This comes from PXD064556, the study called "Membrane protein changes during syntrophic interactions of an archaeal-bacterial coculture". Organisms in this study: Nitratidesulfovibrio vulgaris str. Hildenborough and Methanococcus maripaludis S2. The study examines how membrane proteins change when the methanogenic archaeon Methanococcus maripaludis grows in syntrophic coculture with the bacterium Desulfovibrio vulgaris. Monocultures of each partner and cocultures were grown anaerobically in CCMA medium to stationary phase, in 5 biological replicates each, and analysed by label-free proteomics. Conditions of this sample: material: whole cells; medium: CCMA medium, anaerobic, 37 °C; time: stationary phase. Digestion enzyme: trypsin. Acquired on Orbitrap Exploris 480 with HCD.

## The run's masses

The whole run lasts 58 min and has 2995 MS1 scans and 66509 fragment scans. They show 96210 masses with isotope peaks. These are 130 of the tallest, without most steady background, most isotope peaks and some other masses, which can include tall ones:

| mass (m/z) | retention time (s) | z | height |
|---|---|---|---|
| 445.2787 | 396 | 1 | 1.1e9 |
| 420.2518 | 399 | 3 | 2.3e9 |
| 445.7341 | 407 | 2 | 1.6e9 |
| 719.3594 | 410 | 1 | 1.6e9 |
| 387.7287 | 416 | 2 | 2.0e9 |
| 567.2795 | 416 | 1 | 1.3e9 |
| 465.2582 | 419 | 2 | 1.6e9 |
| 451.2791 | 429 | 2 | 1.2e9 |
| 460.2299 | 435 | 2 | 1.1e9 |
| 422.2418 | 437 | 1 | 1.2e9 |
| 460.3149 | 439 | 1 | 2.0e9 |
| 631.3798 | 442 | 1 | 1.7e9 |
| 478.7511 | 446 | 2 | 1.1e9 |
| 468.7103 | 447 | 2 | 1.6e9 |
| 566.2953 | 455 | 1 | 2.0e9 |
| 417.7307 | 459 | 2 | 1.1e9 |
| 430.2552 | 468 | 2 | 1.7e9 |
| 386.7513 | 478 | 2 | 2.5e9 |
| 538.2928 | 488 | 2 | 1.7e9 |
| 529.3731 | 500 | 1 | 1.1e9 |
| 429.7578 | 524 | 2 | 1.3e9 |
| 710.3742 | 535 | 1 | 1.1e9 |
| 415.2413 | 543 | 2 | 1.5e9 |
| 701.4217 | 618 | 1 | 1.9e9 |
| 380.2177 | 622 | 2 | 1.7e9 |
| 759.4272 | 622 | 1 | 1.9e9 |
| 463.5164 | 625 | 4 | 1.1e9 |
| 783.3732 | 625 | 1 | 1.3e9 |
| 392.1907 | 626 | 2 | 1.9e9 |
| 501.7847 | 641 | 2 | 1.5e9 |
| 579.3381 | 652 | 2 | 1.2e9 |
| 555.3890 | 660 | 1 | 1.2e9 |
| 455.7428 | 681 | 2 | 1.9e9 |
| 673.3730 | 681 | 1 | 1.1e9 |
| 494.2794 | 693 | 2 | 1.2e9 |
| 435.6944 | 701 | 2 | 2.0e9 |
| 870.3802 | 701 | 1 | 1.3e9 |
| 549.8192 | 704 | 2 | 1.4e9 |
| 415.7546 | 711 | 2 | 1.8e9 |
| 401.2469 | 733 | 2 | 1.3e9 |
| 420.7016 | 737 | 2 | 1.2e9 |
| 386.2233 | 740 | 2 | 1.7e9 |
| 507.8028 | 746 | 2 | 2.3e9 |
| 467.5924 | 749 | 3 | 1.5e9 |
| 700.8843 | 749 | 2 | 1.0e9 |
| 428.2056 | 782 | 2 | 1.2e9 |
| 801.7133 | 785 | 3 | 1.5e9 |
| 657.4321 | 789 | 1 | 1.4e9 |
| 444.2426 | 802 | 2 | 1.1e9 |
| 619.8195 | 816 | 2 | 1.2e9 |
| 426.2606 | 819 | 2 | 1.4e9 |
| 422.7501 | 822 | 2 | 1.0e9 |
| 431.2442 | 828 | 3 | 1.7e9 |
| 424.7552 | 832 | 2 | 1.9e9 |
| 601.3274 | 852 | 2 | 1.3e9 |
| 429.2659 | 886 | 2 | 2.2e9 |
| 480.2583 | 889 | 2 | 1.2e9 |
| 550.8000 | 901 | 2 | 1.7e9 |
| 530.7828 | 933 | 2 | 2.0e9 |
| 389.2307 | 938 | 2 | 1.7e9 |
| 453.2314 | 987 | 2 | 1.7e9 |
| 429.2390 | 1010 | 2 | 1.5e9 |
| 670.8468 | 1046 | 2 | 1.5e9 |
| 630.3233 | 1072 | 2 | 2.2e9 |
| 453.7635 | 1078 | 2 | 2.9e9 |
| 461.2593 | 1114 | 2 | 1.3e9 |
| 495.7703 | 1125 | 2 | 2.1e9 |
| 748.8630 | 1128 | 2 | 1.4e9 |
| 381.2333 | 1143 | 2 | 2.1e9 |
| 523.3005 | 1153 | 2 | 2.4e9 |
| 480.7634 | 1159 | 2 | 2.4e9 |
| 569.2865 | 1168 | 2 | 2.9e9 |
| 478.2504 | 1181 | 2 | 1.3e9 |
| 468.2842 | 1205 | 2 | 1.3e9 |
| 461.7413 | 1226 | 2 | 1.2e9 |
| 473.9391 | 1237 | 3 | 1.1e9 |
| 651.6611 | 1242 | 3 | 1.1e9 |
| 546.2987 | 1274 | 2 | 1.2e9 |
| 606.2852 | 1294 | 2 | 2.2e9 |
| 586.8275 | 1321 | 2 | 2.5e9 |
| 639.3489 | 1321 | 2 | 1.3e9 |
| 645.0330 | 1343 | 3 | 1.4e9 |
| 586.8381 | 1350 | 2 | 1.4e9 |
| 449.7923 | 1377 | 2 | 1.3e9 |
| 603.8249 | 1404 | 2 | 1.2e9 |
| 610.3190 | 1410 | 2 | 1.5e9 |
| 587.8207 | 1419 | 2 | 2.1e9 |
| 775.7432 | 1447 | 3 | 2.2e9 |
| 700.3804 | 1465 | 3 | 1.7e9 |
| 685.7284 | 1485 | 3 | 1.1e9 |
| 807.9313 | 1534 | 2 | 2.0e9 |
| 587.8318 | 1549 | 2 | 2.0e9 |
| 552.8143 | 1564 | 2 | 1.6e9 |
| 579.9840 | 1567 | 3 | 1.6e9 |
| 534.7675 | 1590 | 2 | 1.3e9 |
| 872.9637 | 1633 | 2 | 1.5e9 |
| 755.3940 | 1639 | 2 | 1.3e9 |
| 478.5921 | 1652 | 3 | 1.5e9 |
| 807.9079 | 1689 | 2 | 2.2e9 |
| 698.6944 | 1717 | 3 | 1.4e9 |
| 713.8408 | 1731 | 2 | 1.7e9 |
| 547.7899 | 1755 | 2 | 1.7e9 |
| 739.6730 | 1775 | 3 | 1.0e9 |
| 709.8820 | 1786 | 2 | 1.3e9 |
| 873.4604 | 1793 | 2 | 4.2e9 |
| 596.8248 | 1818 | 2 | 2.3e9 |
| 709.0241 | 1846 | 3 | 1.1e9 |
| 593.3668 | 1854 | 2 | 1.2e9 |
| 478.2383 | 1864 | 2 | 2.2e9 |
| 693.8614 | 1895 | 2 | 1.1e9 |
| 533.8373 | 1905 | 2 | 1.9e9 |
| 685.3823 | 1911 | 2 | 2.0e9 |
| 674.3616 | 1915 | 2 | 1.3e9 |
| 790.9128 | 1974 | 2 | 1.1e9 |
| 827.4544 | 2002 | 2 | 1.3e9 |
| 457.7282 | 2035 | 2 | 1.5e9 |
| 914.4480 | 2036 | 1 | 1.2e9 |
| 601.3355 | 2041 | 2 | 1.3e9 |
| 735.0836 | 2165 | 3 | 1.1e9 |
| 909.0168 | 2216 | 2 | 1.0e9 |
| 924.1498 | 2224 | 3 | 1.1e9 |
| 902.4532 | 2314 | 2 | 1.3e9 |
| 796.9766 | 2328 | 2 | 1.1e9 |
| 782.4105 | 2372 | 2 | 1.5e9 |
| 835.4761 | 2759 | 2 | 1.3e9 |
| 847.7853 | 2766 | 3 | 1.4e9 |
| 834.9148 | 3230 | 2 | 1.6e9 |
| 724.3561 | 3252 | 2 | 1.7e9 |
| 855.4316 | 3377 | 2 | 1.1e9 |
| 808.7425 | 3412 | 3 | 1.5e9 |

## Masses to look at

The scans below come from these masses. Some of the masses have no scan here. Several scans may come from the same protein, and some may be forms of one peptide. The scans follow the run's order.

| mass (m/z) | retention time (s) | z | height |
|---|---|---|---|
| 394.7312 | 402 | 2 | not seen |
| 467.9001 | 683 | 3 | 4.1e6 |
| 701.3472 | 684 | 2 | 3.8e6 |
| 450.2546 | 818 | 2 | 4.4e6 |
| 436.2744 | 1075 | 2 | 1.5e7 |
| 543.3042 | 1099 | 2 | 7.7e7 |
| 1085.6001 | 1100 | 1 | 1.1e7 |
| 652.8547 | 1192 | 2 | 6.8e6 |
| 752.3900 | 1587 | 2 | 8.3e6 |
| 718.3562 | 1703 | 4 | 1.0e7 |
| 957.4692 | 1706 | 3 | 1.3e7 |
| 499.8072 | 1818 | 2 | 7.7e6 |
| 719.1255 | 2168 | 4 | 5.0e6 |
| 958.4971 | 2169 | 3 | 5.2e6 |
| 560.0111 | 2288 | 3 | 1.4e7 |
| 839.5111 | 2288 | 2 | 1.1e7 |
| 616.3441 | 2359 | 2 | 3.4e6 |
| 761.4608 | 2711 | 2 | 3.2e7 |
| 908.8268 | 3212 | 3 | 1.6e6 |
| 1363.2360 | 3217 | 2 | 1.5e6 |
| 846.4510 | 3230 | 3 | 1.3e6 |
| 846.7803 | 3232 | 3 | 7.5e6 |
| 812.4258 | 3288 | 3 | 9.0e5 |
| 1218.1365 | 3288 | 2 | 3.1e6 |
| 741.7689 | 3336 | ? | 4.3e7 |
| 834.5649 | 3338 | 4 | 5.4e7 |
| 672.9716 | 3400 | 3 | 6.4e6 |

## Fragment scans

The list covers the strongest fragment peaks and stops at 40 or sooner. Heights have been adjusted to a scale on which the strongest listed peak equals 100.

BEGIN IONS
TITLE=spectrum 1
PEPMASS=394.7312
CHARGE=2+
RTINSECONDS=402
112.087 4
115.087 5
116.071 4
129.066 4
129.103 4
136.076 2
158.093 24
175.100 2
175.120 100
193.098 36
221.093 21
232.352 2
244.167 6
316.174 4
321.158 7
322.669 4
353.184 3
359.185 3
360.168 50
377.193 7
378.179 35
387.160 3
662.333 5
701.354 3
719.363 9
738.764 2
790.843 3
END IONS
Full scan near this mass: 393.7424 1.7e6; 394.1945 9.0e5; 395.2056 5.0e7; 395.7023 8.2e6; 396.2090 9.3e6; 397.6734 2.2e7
Peaks accounted for: no ion series assigned
Peptide candidates: unidentified

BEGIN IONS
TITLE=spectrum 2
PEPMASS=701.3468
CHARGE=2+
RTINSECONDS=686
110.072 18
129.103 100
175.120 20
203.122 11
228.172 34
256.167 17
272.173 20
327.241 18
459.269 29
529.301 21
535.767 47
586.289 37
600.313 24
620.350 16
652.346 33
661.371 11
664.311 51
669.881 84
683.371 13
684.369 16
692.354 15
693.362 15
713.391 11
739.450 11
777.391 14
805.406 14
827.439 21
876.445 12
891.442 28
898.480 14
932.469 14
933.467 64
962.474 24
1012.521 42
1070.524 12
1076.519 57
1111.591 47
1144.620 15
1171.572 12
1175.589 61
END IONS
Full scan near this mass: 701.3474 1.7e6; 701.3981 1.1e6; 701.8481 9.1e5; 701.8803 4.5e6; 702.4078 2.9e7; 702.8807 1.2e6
Peaks accounted for: y1 175.120, y7 805.406, y8 876.445, y9 933.467, y10 1070.524, y10²⁺ 535.767, y11 1171.572, y11²⁺ 586.289, a2 203.122, imm(H) 110.072
Peptide candidates:
  MVTHGASLTAEER	99%
Probable co-eluting peptide: VKVNANIGTSPM[Oxidation]R (2+), giving b2 228.172, b3 327.241, y6 664.311, b7 739.450, y7 777.391, y8 891.442, y9 962.474, y10 1076.519, y11 1175.589

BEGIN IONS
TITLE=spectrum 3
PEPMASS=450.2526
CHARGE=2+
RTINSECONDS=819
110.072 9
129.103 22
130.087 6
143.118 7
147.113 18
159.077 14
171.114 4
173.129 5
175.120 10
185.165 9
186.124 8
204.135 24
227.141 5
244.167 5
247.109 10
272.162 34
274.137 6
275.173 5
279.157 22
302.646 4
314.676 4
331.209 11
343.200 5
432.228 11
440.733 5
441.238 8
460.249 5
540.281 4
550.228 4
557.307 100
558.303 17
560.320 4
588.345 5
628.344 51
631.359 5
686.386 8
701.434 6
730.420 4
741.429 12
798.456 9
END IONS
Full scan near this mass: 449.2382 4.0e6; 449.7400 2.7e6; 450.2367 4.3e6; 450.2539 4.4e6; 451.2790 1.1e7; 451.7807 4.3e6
Peaks accounted for: y1 175.120, y3 331.209, y4 460.249, y5 557.307, y5²⁺ 279.157, y6 628.344, y6²⁺ 314.676, y7 741.429, y8 798.456, b2 159.077, b3 272.162, b4 343.200, y5-NH3 540.281, a3 244.167, internal GL-CO 143.118, internal GL 171.114
Peptide candidates:
  TGLAPEGVR	99%

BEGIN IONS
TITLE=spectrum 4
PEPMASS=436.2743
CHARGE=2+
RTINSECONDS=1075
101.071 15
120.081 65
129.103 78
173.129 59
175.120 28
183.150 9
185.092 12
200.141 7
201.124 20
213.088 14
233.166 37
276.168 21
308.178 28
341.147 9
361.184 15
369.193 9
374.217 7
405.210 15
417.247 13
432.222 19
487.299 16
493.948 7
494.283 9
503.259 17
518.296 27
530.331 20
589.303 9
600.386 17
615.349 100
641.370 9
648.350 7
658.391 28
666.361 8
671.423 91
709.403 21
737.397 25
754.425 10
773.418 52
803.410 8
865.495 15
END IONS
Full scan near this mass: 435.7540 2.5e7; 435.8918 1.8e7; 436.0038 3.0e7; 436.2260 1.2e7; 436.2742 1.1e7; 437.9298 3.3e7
Peaks accounted for: y1 175.120, y3 374.217, y4 487.299, y5 600.386, y6 671.423, b2 201.124, a2 173.129, imm(Q) 101.071
Peptide candidates:
  TVALIQAR	99%
Probable co-eluting peptide: GALREFEAAGER (3+), giving y3 361.184, y4 432.222, y5 503.259, b7 803.410

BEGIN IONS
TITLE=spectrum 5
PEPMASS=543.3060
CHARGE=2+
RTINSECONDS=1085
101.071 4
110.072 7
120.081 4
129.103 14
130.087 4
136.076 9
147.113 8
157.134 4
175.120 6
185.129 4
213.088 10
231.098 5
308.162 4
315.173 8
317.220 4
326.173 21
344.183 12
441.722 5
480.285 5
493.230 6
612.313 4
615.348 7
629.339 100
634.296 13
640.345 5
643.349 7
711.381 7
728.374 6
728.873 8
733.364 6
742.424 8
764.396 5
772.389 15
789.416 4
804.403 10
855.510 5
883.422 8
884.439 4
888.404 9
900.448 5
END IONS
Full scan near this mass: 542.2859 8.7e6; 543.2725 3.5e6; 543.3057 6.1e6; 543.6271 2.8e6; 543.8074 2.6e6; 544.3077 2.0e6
Peaks accounted for: y1 175.120, y6 629.339, y6²⁺ 315.173, y7 742.424, y8 855.510, b2 231.098, b3 344.183, y6-NH3 612.313, b2-H2O 213.088, b3-H2O 326.173
Peptide candidates:
  ETLIPATANR	90%
Probable co-eluting peptide: GGAQEYYGIK (2+), giving y1 147.113, y3 317.220, y4 480.285, y5 643.349, y6 772.389, y7 900.448

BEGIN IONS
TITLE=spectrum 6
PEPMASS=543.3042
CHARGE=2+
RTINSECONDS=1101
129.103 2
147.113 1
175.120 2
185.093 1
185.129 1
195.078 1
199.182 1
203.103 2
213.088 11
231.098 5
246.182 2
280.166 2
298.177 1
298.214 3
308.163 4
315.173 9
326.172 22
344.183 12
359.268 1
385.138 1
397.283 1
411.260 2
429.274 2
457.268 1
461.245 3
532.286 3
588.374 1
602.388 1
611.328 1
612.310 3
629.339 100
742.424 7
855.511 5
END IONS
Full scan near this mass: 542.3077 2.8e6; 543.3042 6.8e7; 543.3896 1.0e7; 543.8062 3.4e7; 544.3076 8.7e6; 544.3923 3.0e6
The same precursor as scan 5 and at about the same time. The peaks in common include scan 5's b2, b3, y1, y6, y6²⁺, y7 and y8.
Peaks accounted for: y1 175.120, y4 461.245, y5 532.286, y6 629.339, y6²⁺ 315.173, y7 742.424, y8 855.511, b2 231.098, b3 344.183, b4 457.268, y6-H2O 611.328, y6-NH3 612.310, b2-H2O 213.088, b3-H2O 326.172, a2 203.103, a4 429.274
Peptide candidates:
  ETLIPATANR	99%

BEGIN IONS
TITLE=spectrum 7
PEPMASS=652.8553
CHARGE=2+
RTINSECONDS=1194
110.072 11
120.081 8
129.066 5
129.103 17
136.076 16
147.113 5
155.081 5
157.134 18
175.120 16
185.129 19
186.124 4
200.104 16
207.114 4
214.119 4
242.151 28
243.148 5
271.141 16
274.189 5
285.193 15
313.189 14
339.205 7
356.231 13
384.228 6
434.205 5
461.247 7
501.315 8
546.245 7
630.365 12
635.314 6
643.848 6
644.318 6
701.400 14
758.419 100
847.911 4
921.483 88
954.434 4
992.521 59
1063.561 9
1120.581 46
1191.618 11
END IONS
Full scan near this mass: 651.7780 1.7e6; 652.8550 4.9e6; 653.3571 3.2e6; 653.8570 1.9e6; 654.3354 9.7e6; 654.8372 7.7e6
Peaks accounted for: y1 175.120, y2 274.189, y4 501.315, y5 630.365, y6 701.400, y7 758.419, y8 921.483, y8²⁺ 461.247, y9 992.521, y10 1063.561, y11 1120.581, y12 1191.618, b2 185.129, b3 242.151, b4 313.189, b5 384.228, y3-NH3 356.231, a2 157.134, a4 285.193, p-H2O²⁺ 643.848, internal AG 129.066, internal AGA 200.104, internal AGAA 271.141, imm(Y) 136.076
Peptide candidates:
  LAGAAYGAEQVVR	99%

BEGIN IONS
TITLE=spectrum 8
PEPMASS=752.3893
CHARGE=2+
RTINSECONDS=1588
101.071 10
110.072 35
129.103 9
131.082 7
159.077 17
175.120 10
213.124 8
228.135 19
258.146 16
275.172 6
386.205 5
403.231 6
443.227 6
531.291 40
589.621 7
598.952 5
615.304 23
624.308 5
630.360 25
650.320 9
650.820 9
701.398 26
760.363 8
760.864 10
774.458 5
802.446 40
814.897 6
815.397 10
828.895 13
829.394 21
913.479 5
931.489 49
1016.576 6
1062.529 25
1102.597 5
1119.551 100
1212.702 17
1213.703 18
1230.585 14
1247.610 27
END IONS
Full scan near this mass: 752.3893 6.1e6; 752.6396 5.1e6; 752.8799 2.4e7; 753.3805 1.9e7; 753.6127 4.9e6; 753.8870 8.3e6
Peaks accounted for: no ion series assigned
Peptide candidates: not identified

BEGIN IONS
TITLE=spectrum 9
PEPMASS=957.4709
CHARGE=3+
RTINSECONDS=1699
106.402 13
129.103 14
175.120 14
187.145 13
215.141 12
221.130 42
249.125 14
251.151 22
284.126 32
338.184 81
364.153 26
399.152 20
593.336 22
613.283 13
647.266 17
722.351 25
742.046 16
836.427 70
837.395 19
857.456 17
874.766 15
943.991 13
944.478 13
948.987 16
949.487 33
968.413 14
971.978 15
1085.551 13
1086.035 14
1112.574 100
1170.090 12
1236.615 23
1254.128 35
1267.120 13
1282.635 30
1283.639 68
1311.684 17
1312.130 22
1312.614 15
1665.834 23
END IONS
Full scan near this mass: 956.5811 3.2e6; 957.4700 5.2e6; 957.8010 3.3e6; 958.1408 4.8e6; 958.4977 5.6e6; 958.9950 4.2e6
Peaks accounted for: y1 175.120, y2 338.184, y6 722.351, y8 968.413, y16²⁺ 971.978, y19²⁺ 1112.574, y20²⁺ 1170.090, y22²⁺ 1254.128, y22³⁺ 836.427, y23³⁺ 874.766, b2 249.125, b3 364.153, b6 647.266, b23²⁺ 1267.120, a2 221.130, internal LH 251.151, internal DPA 284.126, internal DPAD 399.152
Peptide candidates:
  TFDPADPALHRPDLKLDMDTPADYR	90%

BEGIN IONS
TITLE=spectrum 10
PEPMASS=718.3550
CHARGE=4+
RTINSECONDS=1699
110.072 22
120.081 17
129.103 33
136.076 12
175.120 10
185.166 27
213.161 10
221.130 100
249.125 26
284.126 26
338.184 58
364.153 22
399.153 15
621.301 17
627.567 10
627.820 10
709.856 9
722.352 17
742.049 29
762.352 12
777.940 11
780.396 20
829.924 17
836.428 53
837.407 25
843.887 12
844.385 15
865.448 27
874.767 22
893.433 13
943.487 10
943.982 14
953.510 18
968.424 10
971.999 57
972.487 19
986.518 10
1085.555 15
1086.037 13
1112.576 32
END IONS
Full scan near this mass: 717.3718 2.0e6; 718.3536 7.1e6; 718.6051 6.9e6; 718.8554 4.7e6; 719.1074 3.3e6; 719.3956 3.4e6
The same neutral mass as scan 9, in a different charge state and at about the same time. Recurring here: that scan's b3, y1, y2, y6, y8, y19²⁺, y22³⁺ and y23³⁺.
Peaks accounted for: y1 175.120, y2 338.184, y5 621.301, y6 722.352, y8 968.424, y19²⁺ 1112.576, y19³⁺ 742.049, y20³⁺ 780.396, y22³⁺ 836.428, y22⁴⁺ 627.567, y23³⁺ 874.767, b2 249.125, b3 364.153, b17-NH3²⁺ 943.487, a2 221.130, internal DPA 284.126, internal DPAD 399.153, imm(H) 110.072, imm(F) 120.081, imm(Y) 136.076, y22⁴⁺ M+1 627.820, b17-NH3²⁺ M+1 943.982
Peptide candidates:
  TFDPADPALHRPDLKLDMDTPADYR	90%

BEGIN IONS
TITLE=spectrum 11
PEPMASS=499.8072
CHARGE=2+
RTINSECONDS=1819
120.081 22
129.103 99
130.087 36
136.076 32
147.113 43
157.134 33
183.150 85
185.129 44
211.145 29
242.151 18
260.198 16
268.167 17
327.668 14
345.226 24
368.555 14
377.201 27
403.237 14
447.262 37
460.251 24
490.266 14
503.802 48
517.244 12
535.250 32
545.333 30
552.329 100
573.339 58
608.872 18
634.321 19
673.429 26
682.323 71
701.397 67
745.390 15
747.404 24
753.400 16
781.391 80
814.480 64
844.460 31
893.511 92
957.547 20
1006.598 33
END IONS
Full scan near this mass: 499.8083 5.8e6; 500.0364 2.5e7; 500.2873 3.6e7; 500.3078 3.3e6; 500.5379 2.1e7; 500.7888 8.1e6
Peaks accounted for: y3 345.226, y4 460.251, y5 573.339, y6 701.397, y7 814.480, b2 185.129, a2 157.134
Peptide candidates:
  ALLQIDGLR	99%
Probable co-eluting peptide: AGYKDFVLPLGYKGEVIK (4+), giving y1 147.113, y2 260.198, b5 535.250, y5 545.333, y6 673.429, b6 682.323, b7 781.391, y8 893.511, y9 1006.598

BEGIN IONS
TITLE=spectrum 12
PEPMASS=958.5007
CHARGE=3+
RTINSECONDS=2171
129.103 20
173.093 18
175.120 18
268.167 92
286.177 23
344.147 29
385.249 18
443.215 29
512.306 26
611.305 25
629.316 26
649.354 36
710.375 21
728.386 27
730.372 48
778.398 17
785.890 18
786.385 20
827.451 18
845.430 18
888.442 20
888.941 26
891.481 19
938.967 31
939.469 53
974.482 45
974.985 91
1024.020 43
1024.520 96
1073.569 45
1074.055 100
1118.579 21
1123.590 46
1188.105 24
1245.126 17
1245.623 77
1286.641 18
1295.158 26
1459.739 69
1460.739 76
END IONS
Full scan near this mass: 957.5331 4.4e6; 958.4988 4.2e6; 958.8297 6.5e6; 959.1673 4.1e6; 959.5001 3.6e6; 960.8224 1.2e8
Peaks accounted for: y1 175.120, y5 649.354, y6 778.398, y7 891.481, y12 1459.739, y12²⁺ 730.372, y15²⁺ 888.442, y16²⁺ 938.967, y17²⁺ 974.482, y18²⁺ 1024.020, y22²⁺ 1245.126, b2 173.093, b3 286.177, b4 385.249, b6 629.316, b7 728.386, b8 827.451, y13-NH3²⁺ 785.890, b3-H2O 268.167, b6-H2O 611.305, b7-H2O 710.375, internal VDE 344.147, internal VDEV 443.215, y15²⁺ M+1 888.941, y16²⁺ M+1 939.469, y17²⁺ M+1 974.985, y18²⁺ M+1 1024.520, y12 M+1 1460.739
Peptide candidates:
  ATLVDEVVVATSTQPENDILEHHLSR	99%

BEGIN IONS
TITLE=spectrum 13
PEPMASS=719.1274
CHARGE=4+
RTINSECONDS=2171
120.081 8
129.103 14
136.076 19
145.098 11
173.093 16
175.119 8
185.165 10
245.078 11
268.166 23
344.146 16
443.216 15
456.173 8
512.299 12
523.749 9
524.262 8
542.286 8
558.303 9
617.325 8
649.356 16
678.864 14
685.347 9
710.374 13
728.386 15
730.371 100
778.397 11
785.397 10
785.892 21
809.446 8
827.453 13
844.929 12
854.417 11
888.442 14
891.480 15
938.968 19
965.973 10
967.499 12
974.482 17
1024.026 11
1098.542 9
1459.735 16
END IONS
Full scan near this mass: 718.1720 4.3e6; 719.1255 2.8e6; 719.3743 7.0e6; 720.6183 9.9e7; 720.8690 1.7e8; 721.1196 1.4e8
Same neutral mass as scan 12, at another charge and at about the same time. Recurring here: scan 12's y6, y7, y12, y12²⁺, y15²⁺, y16²⁺, y17²⁺ and y18²⁺.
Peaks accounted for: y1 175.119, y4 512.299, y5 649.356, y6 778.397, y7 891.480, y10²⁺ 617.325, y12 1459.735, y12²⁺ 730.371, y14²⁺ 844.929, y15²⁺ 888.442, y16²⁺ 938.968, y17²⁺ 974.482, y18²⁺ 1024.026, b2 173.093, b7 728.386, b8 827.453, y13-H2O²⁺ 785.397, y13-NH3²⁺ 785.892, y17-NH3²⁺ 965.973, b3-H2O 268.166, b7-H2O 710.374, b8-H2O 809.446, a2 145.098, internal DE 245.078, internal VDE 344.146, internal VDEV 443.216, internal PEND 456.173
Peptide candidates:
  ATLVDEVVVATSTQPENDILEHHLSR	99%

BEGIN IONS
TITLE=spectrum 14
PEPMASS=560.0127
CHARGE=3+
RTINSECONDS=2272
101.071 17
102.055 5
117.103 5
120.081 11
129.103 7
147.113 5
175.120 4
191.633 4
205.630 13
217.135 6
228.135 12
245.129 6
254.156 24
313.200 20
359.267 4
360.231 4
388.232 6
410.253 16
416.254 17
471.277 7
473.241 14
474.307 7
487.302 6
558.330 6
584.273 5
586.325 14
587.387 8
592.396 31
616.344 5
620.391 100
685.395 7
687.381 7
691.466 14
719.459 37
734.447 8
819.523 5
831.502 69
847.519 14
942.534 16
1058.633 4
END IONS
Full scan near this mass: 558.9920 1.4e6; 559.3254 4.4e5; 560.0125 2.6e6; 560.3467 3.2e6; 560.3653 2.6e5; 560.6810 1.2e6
Peaks accounted for: y1 147.113, y3 359.267, y6 734.447, y7 831.502, y7²⁺ 416.254, y9 1058.633, b3 313.200, b4 410.253, b4²⁺ 205.630, b5²⁺ 254.156, b6 620.391, b7 719.459, b7²⁺ 360.231, b8 847.519, y1-H2O 129.103, y8-NH3 942.534, y8-H2O²⁺ 471.277, a6 592.396, a7 691.466, a8 819.523, internal PF-CO 217.135, internal VQ 228.135, internal PF 245.129, internal PFID 473.241, internal PFIDL 586.325, internal PFIDLV 685.395, imm(Q) 101.071, imm(F) 120.081
Peptide candidates:
  RVGPPIVQPFIDLVK	99%

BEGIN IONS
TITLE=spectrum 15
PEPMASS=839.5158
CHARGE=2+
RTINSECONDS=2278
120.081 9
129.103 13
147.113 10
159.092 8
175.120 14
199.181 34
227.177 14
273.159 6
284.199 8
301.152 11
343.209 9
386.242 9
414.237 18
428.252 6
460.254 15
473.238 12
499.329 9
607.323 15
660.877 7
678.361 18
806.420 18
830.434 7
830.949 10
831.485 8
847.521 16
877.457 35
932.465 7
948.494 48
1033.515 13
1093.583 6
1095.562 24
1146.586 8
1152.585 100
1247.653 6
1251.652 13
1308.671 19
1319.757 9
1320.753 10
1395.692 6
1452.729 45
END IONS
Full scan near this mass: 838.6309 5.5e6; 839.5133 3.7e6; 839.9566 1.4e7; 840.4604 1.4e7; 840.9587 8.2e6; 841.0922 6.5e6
Same neutral mass as scan 14, in a different charge state and at about the same time. Shared peaks include that scan's b8, y1 and y7.
Peaks accounted for: y1 147.113, y7 831.485, b8 847.521, b12 1319.757, y1-H2O 129.103, imm(F) 120.081, b12 M+1 1320.753
Peptide candidates:
  RVGPPIVQPFIDLVK	60%
Probable co-eluting peptide: IIGSGVGFAAQAFGIDR (2+), giving y1 175.120, b2 227.177, b3 284.199, b5 428.252, y4 460.254, y5 607.323, y6 678.361, y7 806.420, y8 877.457, y9 948.494, y10 1095.562, y11 1152.585, y12 1251.652, y13 1308.671, y15 1452.729

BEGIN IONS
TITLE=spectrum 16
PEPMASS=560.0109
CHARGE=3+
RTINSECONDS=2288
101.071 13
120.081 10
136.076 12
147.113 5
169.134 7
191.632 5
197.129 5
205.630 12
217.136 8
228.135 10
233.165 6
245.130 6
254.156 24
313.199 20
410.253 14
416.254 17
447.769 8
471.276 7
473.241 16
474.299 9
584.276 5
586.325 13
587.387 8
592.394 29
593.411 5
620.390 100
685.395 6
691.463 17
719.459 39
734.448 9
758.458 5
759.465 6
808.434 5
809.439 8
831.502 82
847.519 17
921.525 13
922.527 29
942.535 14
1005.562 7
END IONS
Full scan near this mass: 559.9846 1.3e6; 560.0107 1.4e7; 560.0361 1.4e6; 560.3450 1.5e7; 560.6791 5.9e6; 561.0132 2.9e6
The same precursor as scan 14 and at about the same time. Shared peaks include scan 14's b5²⁺, b6, b7, b8, y1, y6, y7 and y7²⁺.
Peaks accounted for: y1 147.113, y4 474.299, y6 734.448, y7 831.502, y7²⁺ 416.254, b3 313.199, b4 410.253, b4²⁺ 205.630, b5²⁺ 254.156, b6 620.390, b7 719.459, b8 847.519, y8-NH3 942.535, y8-H2O²⁺ 471.276, a6 592.394, a7 691.463, internal PF-CO 217.136, internal VQ 228.135, internal PF 245.130, internal PFID 473.241, internal PFIDL 586.325, internal PFIDLV 685.395, imm(Q) 101.071, imm(F) 120.081
Peptide candidates:
  RVGPPIVQPFIDLVK	99%

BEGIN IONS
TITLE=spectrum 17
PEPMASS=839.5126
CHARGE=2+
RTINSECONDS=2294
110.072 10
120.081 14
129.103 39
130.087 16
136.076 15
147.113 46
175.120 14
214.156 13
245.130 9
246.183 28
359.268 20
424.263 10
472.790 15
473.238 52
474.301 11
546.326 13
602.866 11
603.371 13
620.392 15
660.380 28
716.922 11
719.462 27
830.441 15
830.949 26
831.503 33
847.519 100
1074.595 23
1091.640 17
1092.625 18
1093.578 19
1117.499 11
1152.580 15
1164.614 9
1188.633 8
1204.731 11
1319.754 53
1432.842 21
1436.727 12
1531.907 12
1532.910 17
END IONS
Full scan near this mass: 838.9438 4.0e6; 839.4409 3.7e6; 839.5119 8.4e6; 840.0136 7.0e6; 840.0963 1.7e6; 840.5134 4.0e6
Same neutral mass as scan 16, at another charge and at about the same time. Recurring here: scan 16's b6, b7, b8, y1 and y7.
Peaks accounted for: y1 147.113, y2 246.183, y3 359.268, y7 831.503, b6 620.392, b7 719.462, b8 847.519, b8²⁺ 424.263, b9²⁺ 472.790, b10 1091.640, b10²⁺ 546.326, b11 1204.731, b11²⁺ 602.866, b12 1319.754, b12²⁺ 660.380, b13 1432.842, b13²⁺ 716.922, b14 1531.907, y1-H2O 129.103, y1-NH3 130.087, b6-NH3 603.371, internal PF 245.130, imm(F) 120.081, b14 M+1 1532.910
Peptide candidates:
  RVGPPIVQPFIDLVK	99%

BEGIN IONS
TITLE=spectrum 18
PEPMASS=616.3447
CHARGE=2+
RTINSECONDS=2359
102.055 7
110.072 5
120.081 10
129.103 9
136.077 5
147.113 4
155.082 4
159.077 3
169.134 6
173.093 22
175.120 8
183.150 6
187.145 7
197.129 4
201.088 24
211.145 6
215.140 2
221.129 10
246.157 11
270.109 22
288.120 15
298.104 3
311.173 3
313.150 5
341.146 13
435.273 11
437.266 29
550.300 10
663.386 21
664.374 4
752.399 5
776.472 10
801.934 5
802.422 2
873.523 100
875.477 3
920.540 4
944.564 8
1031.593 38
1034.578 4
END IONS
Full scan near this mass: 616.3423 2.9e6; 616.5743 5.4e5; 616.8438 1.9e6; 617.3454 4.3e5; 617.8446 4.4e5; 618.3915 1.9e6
Peaks accounted for: y1 175.120, y3 435.273, y4 550.300, y5 663.386, y6 776.472, y7 873.523, y7²⁺ 437.266, y8 944.564, y9 1031.593, b2 201.088, b3 288.120, b3-H2O 270.109, b4-H2O 341.146, b7-H2O 664.374, a2 173.093, internal SA 159.077, internal PL-CO 183.150, internal PL 211.145, imm(E) 102.055, imm(F) 120.081
Peptide candidates:
  AESAPLIDFLR	99%

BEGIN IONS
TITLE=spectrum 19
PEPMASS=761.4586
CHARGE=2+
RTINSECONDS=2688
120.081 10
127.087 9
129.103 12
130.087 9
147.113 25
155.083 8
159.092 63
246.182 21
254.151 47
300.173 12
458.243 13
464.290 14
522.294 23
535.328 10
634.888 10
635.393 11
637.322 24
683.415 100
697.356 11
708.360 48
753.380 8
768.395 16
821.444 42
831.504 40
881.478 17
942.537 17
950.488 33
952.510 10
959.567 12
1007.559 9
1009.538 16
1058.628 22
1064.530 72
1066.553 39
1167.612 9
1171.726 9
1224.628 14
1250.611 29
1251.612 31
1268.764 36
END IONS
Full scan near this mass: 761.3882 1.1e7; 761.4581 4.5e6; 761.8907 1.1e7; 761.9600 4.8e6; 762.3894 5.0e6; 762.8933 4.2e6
Relative to scan 17, this peptide measures about 156.11 Da lighter. The peaks in common include scan 17's y1, y2 and y7. Moved by the same mass: that scan's b6 to 464.290 (b5 here).
Peaks accounted for: y1 147.113, y2 246.182, y7 831.504, y8 959.567, y9 1058.628, y10 1171.726, y11 1268.764, y11²⁺ 634.888, y12²⁺ 683.415, b3 254.151, b5 464.290, y1-NH3 130.087, y8-NH3 942.537, a2 129.103, internal PPIVQ 535.328, imm(F) 120.081, y11²⁺ M+1 635.393
Peptide candidates:
  VGPPIVQPFIDLVK	99%
Probable co-eluting peptide: GTLWNELADFEVK (2+), giving b4 458.243, y4 522.294, y5 637.322, y6 708.360, y7 821.444, y8 950.488, y9 1064.530, y10 1250.611

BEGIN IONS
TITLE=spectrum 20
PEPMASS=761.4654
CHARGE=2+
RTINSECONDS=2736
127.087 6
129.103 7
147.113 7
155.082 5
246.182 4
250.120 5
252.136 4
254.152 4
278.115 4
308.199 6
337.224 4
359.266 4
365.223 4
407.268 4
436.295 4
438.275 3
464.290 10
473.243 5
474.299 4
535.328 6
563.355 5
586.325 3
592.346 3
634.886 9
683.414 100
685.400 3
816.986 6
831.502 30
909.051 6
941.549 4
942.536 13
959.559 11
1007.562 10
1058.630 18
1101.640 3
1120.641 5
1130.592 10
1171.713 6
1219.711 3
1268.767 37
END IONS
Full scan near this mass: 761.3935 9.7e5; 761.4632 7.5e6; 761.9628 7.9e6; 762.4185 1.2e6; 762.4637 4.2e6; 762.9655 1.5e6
Same precursor as scan 19. The peaks in common include that scan's y2, y7, y8, y9, y10, y11, y11²⁺ and y12²⁺.
Peaks accounted for: y1 147.113, y2 246.182, y3 359.266, y4 474.299, y7 831.502, y8 959.559, y9 1058.630, y10 1171.713, y11 1268.767, y11²⁺ 634.886, y12²⁺ 683.414, b3 254.152, b5 464.290, b6 563.355, y8-H2O 941.549, y8-NH3 942.536, a2 129.103, a5 436.295, internal GP-CO 127.087, internal GP 155.082, internal GPP 252.136, internal PPI 308.199, internal GPPI 365.223, internal PPIV 407.268, internal PIVQ 438.275, internal PFID 473.243, internal PPIVQ 535.328, internal PFIDL 586.325, internal PFIDLV 685.400
Peptide candidates:
  VGPPIVQPFIDLVK	90%

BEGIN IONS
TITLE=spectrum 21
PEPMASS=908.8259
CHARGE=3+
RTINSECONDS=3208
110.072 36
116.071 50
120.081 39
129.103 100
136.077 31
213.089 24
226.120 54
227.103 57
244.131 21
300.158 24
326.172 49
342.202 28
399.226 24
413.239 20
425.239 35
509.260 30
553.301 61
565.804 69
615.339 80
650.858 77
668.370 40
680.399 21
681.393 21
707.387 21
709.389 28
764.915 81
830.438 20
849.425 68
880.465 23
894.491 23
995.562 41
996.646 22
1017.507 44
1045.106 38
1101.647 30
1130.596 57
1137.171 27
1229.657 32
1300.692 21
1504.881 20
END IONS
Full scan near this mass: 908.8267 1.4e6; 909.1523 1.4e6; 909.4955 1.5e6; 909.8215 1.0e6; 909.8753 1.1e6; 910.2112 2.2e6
Peaks accounted for: y1 116.071, y2 244.131, y6 668.370, b3 342.202, b4 413.239, b9 849.425, b11 1017.507, b11²⁺ 509.260, b12 1130.596, b12²⁺ 565.804, b13 1229.657, b13²⁺ 615.339, b14 1300.692, b14²⁺ 650.858, b15²⁺ 707.387, b16²⁺ 764.915, b17²⁺ 830.438, y2-H2O 226.120, y2-NH3 227.103, y3-NH3 326.172, y5-H2O 553.301, internal PD 213.089, internal VEA 300.158, internal VALD 399.226, internal VPDL 425.239, imm(H) 110.072
Peptide candidates:
  IVEAHGNGAPALVALDMVAAGVPDLVQP	90%

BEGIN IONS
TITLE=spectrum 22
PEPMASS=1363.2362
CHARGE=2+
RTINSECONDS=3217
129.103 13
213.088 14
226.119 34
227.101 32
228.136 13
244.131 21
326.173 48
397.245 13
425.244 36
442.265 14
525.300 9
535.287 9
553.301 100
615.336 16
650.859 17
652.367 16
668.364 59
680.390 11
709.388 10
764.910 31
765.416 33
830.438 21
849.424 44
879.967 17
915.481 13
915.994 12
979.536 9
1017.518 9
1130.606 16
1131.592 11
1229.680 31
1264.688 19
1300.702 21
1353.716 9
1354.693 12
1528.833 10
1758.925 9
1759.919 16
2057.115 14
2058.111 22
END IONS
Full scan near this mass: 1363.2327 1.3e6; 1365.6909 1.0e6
Peaks accounted for: y2 244.131, y6 668.364, b9 849.424, b11 1017.518, b12 1130.606, b13 1229.680, b14 1300.702, b14²⁺ 650.859, b16 1528.833, b16²⁺ 764.910, b17²⁺ 830.438, b18 1758.925, b18²⁺ 879.967, b19²⁺ 915.481, b21²⁺ 979.536, b22 2057.115, y2-H2O 226.119, y2-NH3 227.101, y3-NH3 326.173, y5-H2O 553.301, p-H2O²⁺ 1353.716, internal PD 213.088, internal VQ 228.136, internal VPDL 425.244, b16²⁺ M+1 765.416, b18 M+1 1759.919, b22 M+1 2058.111
Peptide candidates:
  IVEAHGNGAPALVALDMVAAGVPDLVQP isolated at M+1	90%

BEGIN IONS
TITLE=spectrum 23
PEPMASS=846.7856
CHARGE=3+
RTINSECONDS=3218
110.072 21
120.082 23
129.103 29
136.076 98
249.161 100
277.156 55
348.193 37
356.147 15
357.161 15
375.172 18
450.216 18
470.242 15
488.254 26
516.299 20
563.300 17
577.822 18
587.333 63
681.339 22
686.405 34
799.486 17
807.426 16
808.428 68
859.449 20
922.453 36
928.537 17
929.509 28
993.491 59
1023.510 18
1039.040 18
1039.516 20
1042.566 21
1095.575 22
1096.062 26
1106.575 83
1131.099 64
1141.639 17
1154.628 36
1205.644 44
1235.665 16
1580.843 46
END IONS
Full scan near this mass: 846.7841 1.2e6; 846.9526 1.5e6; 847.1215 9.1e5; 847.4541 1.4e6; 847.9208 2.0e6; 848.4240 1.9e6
Peaks accounted for: y4 516.299, y5 587.333, y6 686.405, y7 799.486, y8 928.537, y10 1154.628, y10²⁺ 577.822, y14 1580.843, y15²⁺ 859.449, y18²⁺ 1039.040, y19²⁺ 1095.575, y20²⁺ 1131.099, b2 277.156, b3 348.193, b8-H2O²⁺ 470.242, a2 249.161, internal PEE 356.147, imm(H) 110.072, imm(Y) 136.076
Peptide candidates:
  YLALMDIHPDITPEELVAMLPR isolated at M+1	99%

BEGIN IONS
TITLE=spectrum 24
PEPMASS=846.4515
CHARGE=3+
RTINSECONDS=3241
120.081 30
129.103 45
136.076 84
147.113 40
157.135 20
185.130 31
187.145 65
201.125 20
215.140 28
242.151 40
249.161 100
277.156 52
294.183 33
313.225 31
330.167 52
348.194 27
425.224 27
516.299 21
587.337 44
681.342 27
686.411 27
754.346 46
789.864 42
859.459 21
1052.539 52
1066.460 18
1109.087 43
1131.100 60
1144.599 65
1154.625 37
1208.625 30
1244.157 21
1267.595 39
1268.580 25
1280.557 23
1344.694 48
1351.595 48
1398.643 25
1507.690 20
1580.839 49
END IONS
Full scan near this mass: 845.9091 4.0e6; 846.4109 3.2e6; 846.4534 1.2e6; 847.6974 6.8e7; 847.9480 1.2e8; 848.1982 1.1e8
Peaks accounted for: y4 516.299, y5 587.337, y6 686.411, y10 1154.625, y14 1580.839, y15²⁺ 859.459, y20²⁺ 1131.100, b2 277.156, b3 348.194, a2 249.161, internal DIT 330.167, imm(Y) 136.076
Peptide candidates:
  YLALMDIHPDITPEELVAMLPR	90%

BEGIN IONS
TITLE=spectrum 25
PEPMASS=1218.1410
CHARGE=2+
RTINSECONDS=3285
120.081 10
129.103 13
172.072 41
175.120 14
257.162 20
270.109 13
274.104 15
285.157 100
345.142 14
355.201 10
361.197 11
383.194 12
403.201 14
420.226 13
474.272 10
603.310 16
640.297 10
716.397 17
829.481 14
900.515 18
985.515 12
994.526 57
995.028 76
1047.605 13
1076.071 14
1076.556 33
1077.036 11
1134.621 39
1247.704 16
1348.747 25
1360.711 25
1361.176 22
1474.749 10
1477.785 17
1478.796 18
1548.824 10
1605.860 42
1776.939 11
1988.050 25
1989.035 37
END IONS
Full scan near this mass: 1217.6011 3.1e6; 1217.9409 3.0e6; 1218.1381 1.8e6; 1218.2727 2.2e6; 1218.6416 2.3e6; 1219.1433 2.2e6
Peaks accounted for: y1 175.120, y4 474.272, y5 603.310, y6 716.397, y7 829.481, y8 900.515, y10 1134.621, y11 1247.704, y12 1348.747, y13 1477.785, y14 1548.824, y15 1605.860, y19 1988.050, y19²⁺ 994.526, y20²⁺ 1076.071, b2 172.072, b3 285.157, y19-H2O²⁺ 985.515, a3 257.162, internal PDG 270.109, internal PDGL 383.194, imm(F) 120.081, y19²⁺ M+1 995.028, y13 M+1 1478.796
Peptide candidates:
  GNLYPDGLGAETLSFALLEEVAR	99%

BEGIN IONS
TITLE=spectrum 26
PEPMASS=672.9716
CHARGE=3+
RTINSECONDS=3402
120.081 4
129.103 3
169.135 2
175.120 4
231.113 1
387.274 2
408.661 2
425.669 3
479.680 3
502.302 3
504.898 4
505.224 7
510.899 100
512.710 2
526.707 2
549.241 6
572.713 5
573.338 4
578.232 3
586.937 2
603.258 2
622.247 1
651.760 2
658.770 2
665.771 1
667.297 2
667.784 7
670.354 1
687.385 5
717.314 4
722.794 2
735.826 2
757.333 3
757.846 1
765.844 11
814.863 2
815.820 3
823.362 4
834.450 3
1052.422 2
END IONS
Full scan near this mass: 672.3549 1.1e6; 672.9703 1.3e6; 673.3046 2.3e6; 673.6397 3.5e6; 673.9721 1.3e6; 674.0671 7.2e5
Peaks accounted for: no ion series assigned
Peptide candidates: no peptide assigned

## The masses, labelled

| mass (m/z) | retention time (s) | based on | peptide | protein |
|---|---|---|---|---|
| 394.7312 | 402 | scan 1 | not assigned | - |
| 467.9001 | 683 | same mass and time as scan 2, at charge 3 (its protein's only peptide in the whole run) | MVTHGASLTAEER | Cytochrome c domain-containing protein (Q72F32) (rests on one peptide) |
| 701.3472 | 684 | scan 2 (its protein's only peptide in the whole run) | MVTHGASLTAEER | Cytochrome c domain-containing protein (Q72F32) (rests on one peptide) |
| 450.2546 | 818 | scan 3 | TGLAPEGVR | Transcriptional regulator domain protein (Q729N1) |
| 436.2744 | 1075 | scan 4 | TVALIQAR | spsF |
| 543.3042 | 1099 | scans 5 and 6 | ETLIPATANR | Hydrogenase, CooK subunit, selenocysteine-containing, putative (Q729R2) |
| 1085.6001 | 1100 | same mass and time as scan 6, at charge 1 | ETLIPATANR | Hydrogenase, CooK subunit, selenocysteine-containing, putative (Q729R2) |
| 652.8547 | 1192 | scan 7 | LAGAAYGAEQVVR | spsF |
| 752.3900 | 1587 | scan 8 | not assigned | - |
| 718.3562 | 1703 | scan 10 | TFDPADPALHRPDLKLDMDTPADYR | spsF |
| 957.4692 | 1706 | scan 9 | TFDPADPALHRPDLKLDMDTPADYR | spsF |
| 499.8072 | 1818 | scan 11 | ALLQIDGLR | tRNA threonylcarbamoyladenosine biosynthesis protein TsaE (Q72AS9) |
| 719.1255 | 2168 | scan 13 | ATLVDEVVVATSTQPENDILEHHLSR | spsF |
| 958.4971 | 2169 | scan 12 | ATLVDEVVVATSTQPENDILEHHLSR | spsF |
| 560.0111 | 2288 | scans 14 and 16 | RVGPPIVQPFIDLVK | Hydrogenase, CooK subunit, selenocysteine-containing, putative (Q729R2) |
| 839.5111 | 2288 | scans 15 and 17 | RVGPPIVQPFIDLVK | Hydrogenase, CooK subunit, selenocysteine-containing, putative (Q729R2) |
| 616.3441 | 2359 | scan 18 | AESAPLIDFLR | Transcriptional regulator domain protein (Q729N1) |
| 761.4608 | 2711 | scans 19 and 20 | VGPPIVQPFIDLVK | Hydrogenase, CooK subunit, selenocysteine-containing, putative (Q729R2) |
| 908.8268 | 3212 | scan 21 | IVEAHGNGAPALVALDMVAAGVPDLVQP | tRNA threonylcarbamoyladenosine biosynthesis protein TsaE (Q72AS9) |
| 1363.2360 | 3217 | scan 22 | IVEAHGNGAPALVALDMVAAGVPDLVQP isolated at M+1 | tRNA threonylcarbamoyladenosine biosynthesis protein TsaE (Q72AS9) |
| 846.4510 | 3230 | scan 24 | YLALMDIHPDITPEELVAMLPR | spsF |
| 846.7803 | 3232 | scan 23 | YLALMDIHPDITPEELVAMLPR isolated at M+1 | spsF |
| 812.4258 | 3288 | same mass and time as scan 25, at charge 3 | GNLYPDGLGAETLSFALLEEVAR | spsF |
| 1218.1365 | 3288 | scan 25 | GNLYPDGLGAETLSFALLEEVAR | spsF |
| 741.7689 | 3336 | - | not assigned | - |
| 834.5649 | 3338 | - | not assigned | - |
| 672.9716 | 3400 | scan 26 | not assigned | - |

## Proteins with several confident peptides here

- Scans 3 and 18: 2 peptides of Transcriptional regulator domain protein (DVU_2319, Q729N1, Nitratidesulfovibrio vulgaris). These scans cover residues 24-43 of its 218 residues.
- Scans 4, 7, 9, 10, 12, 13, 23, 24 and 25: 6 peptides of Spore coat polysaccharide biosynthesis protein spsF (spsF, Q72F64, Nitratidesulfovibrio vulgaris). These scans cover residues 3-10, 40-65, 84-96, 131-153 and 179-225 of its 227 residues.
- Scans 5, 6, 14, 16, 17, 19 and 20: 3 peptides of Hydrogenase, CooK subunit, selenocysteine-containing, putative (DVU_2287, Q729R2, Nitratidesulfovibrio vulgaris). These scans cover residues 41-55 and 60-69 of its 321 residues. Scan 15 may belong here too.
- Scans 11, 21 and 22: 2 peptides of tRNA threonylcarbamoyladenosine biosynthesis protein TsaE (DVU_1912, Q72AS9, Nitratidesulfovibrio vulgaris). These scans cover residues 21-29 and 135-162 of its 162 residues.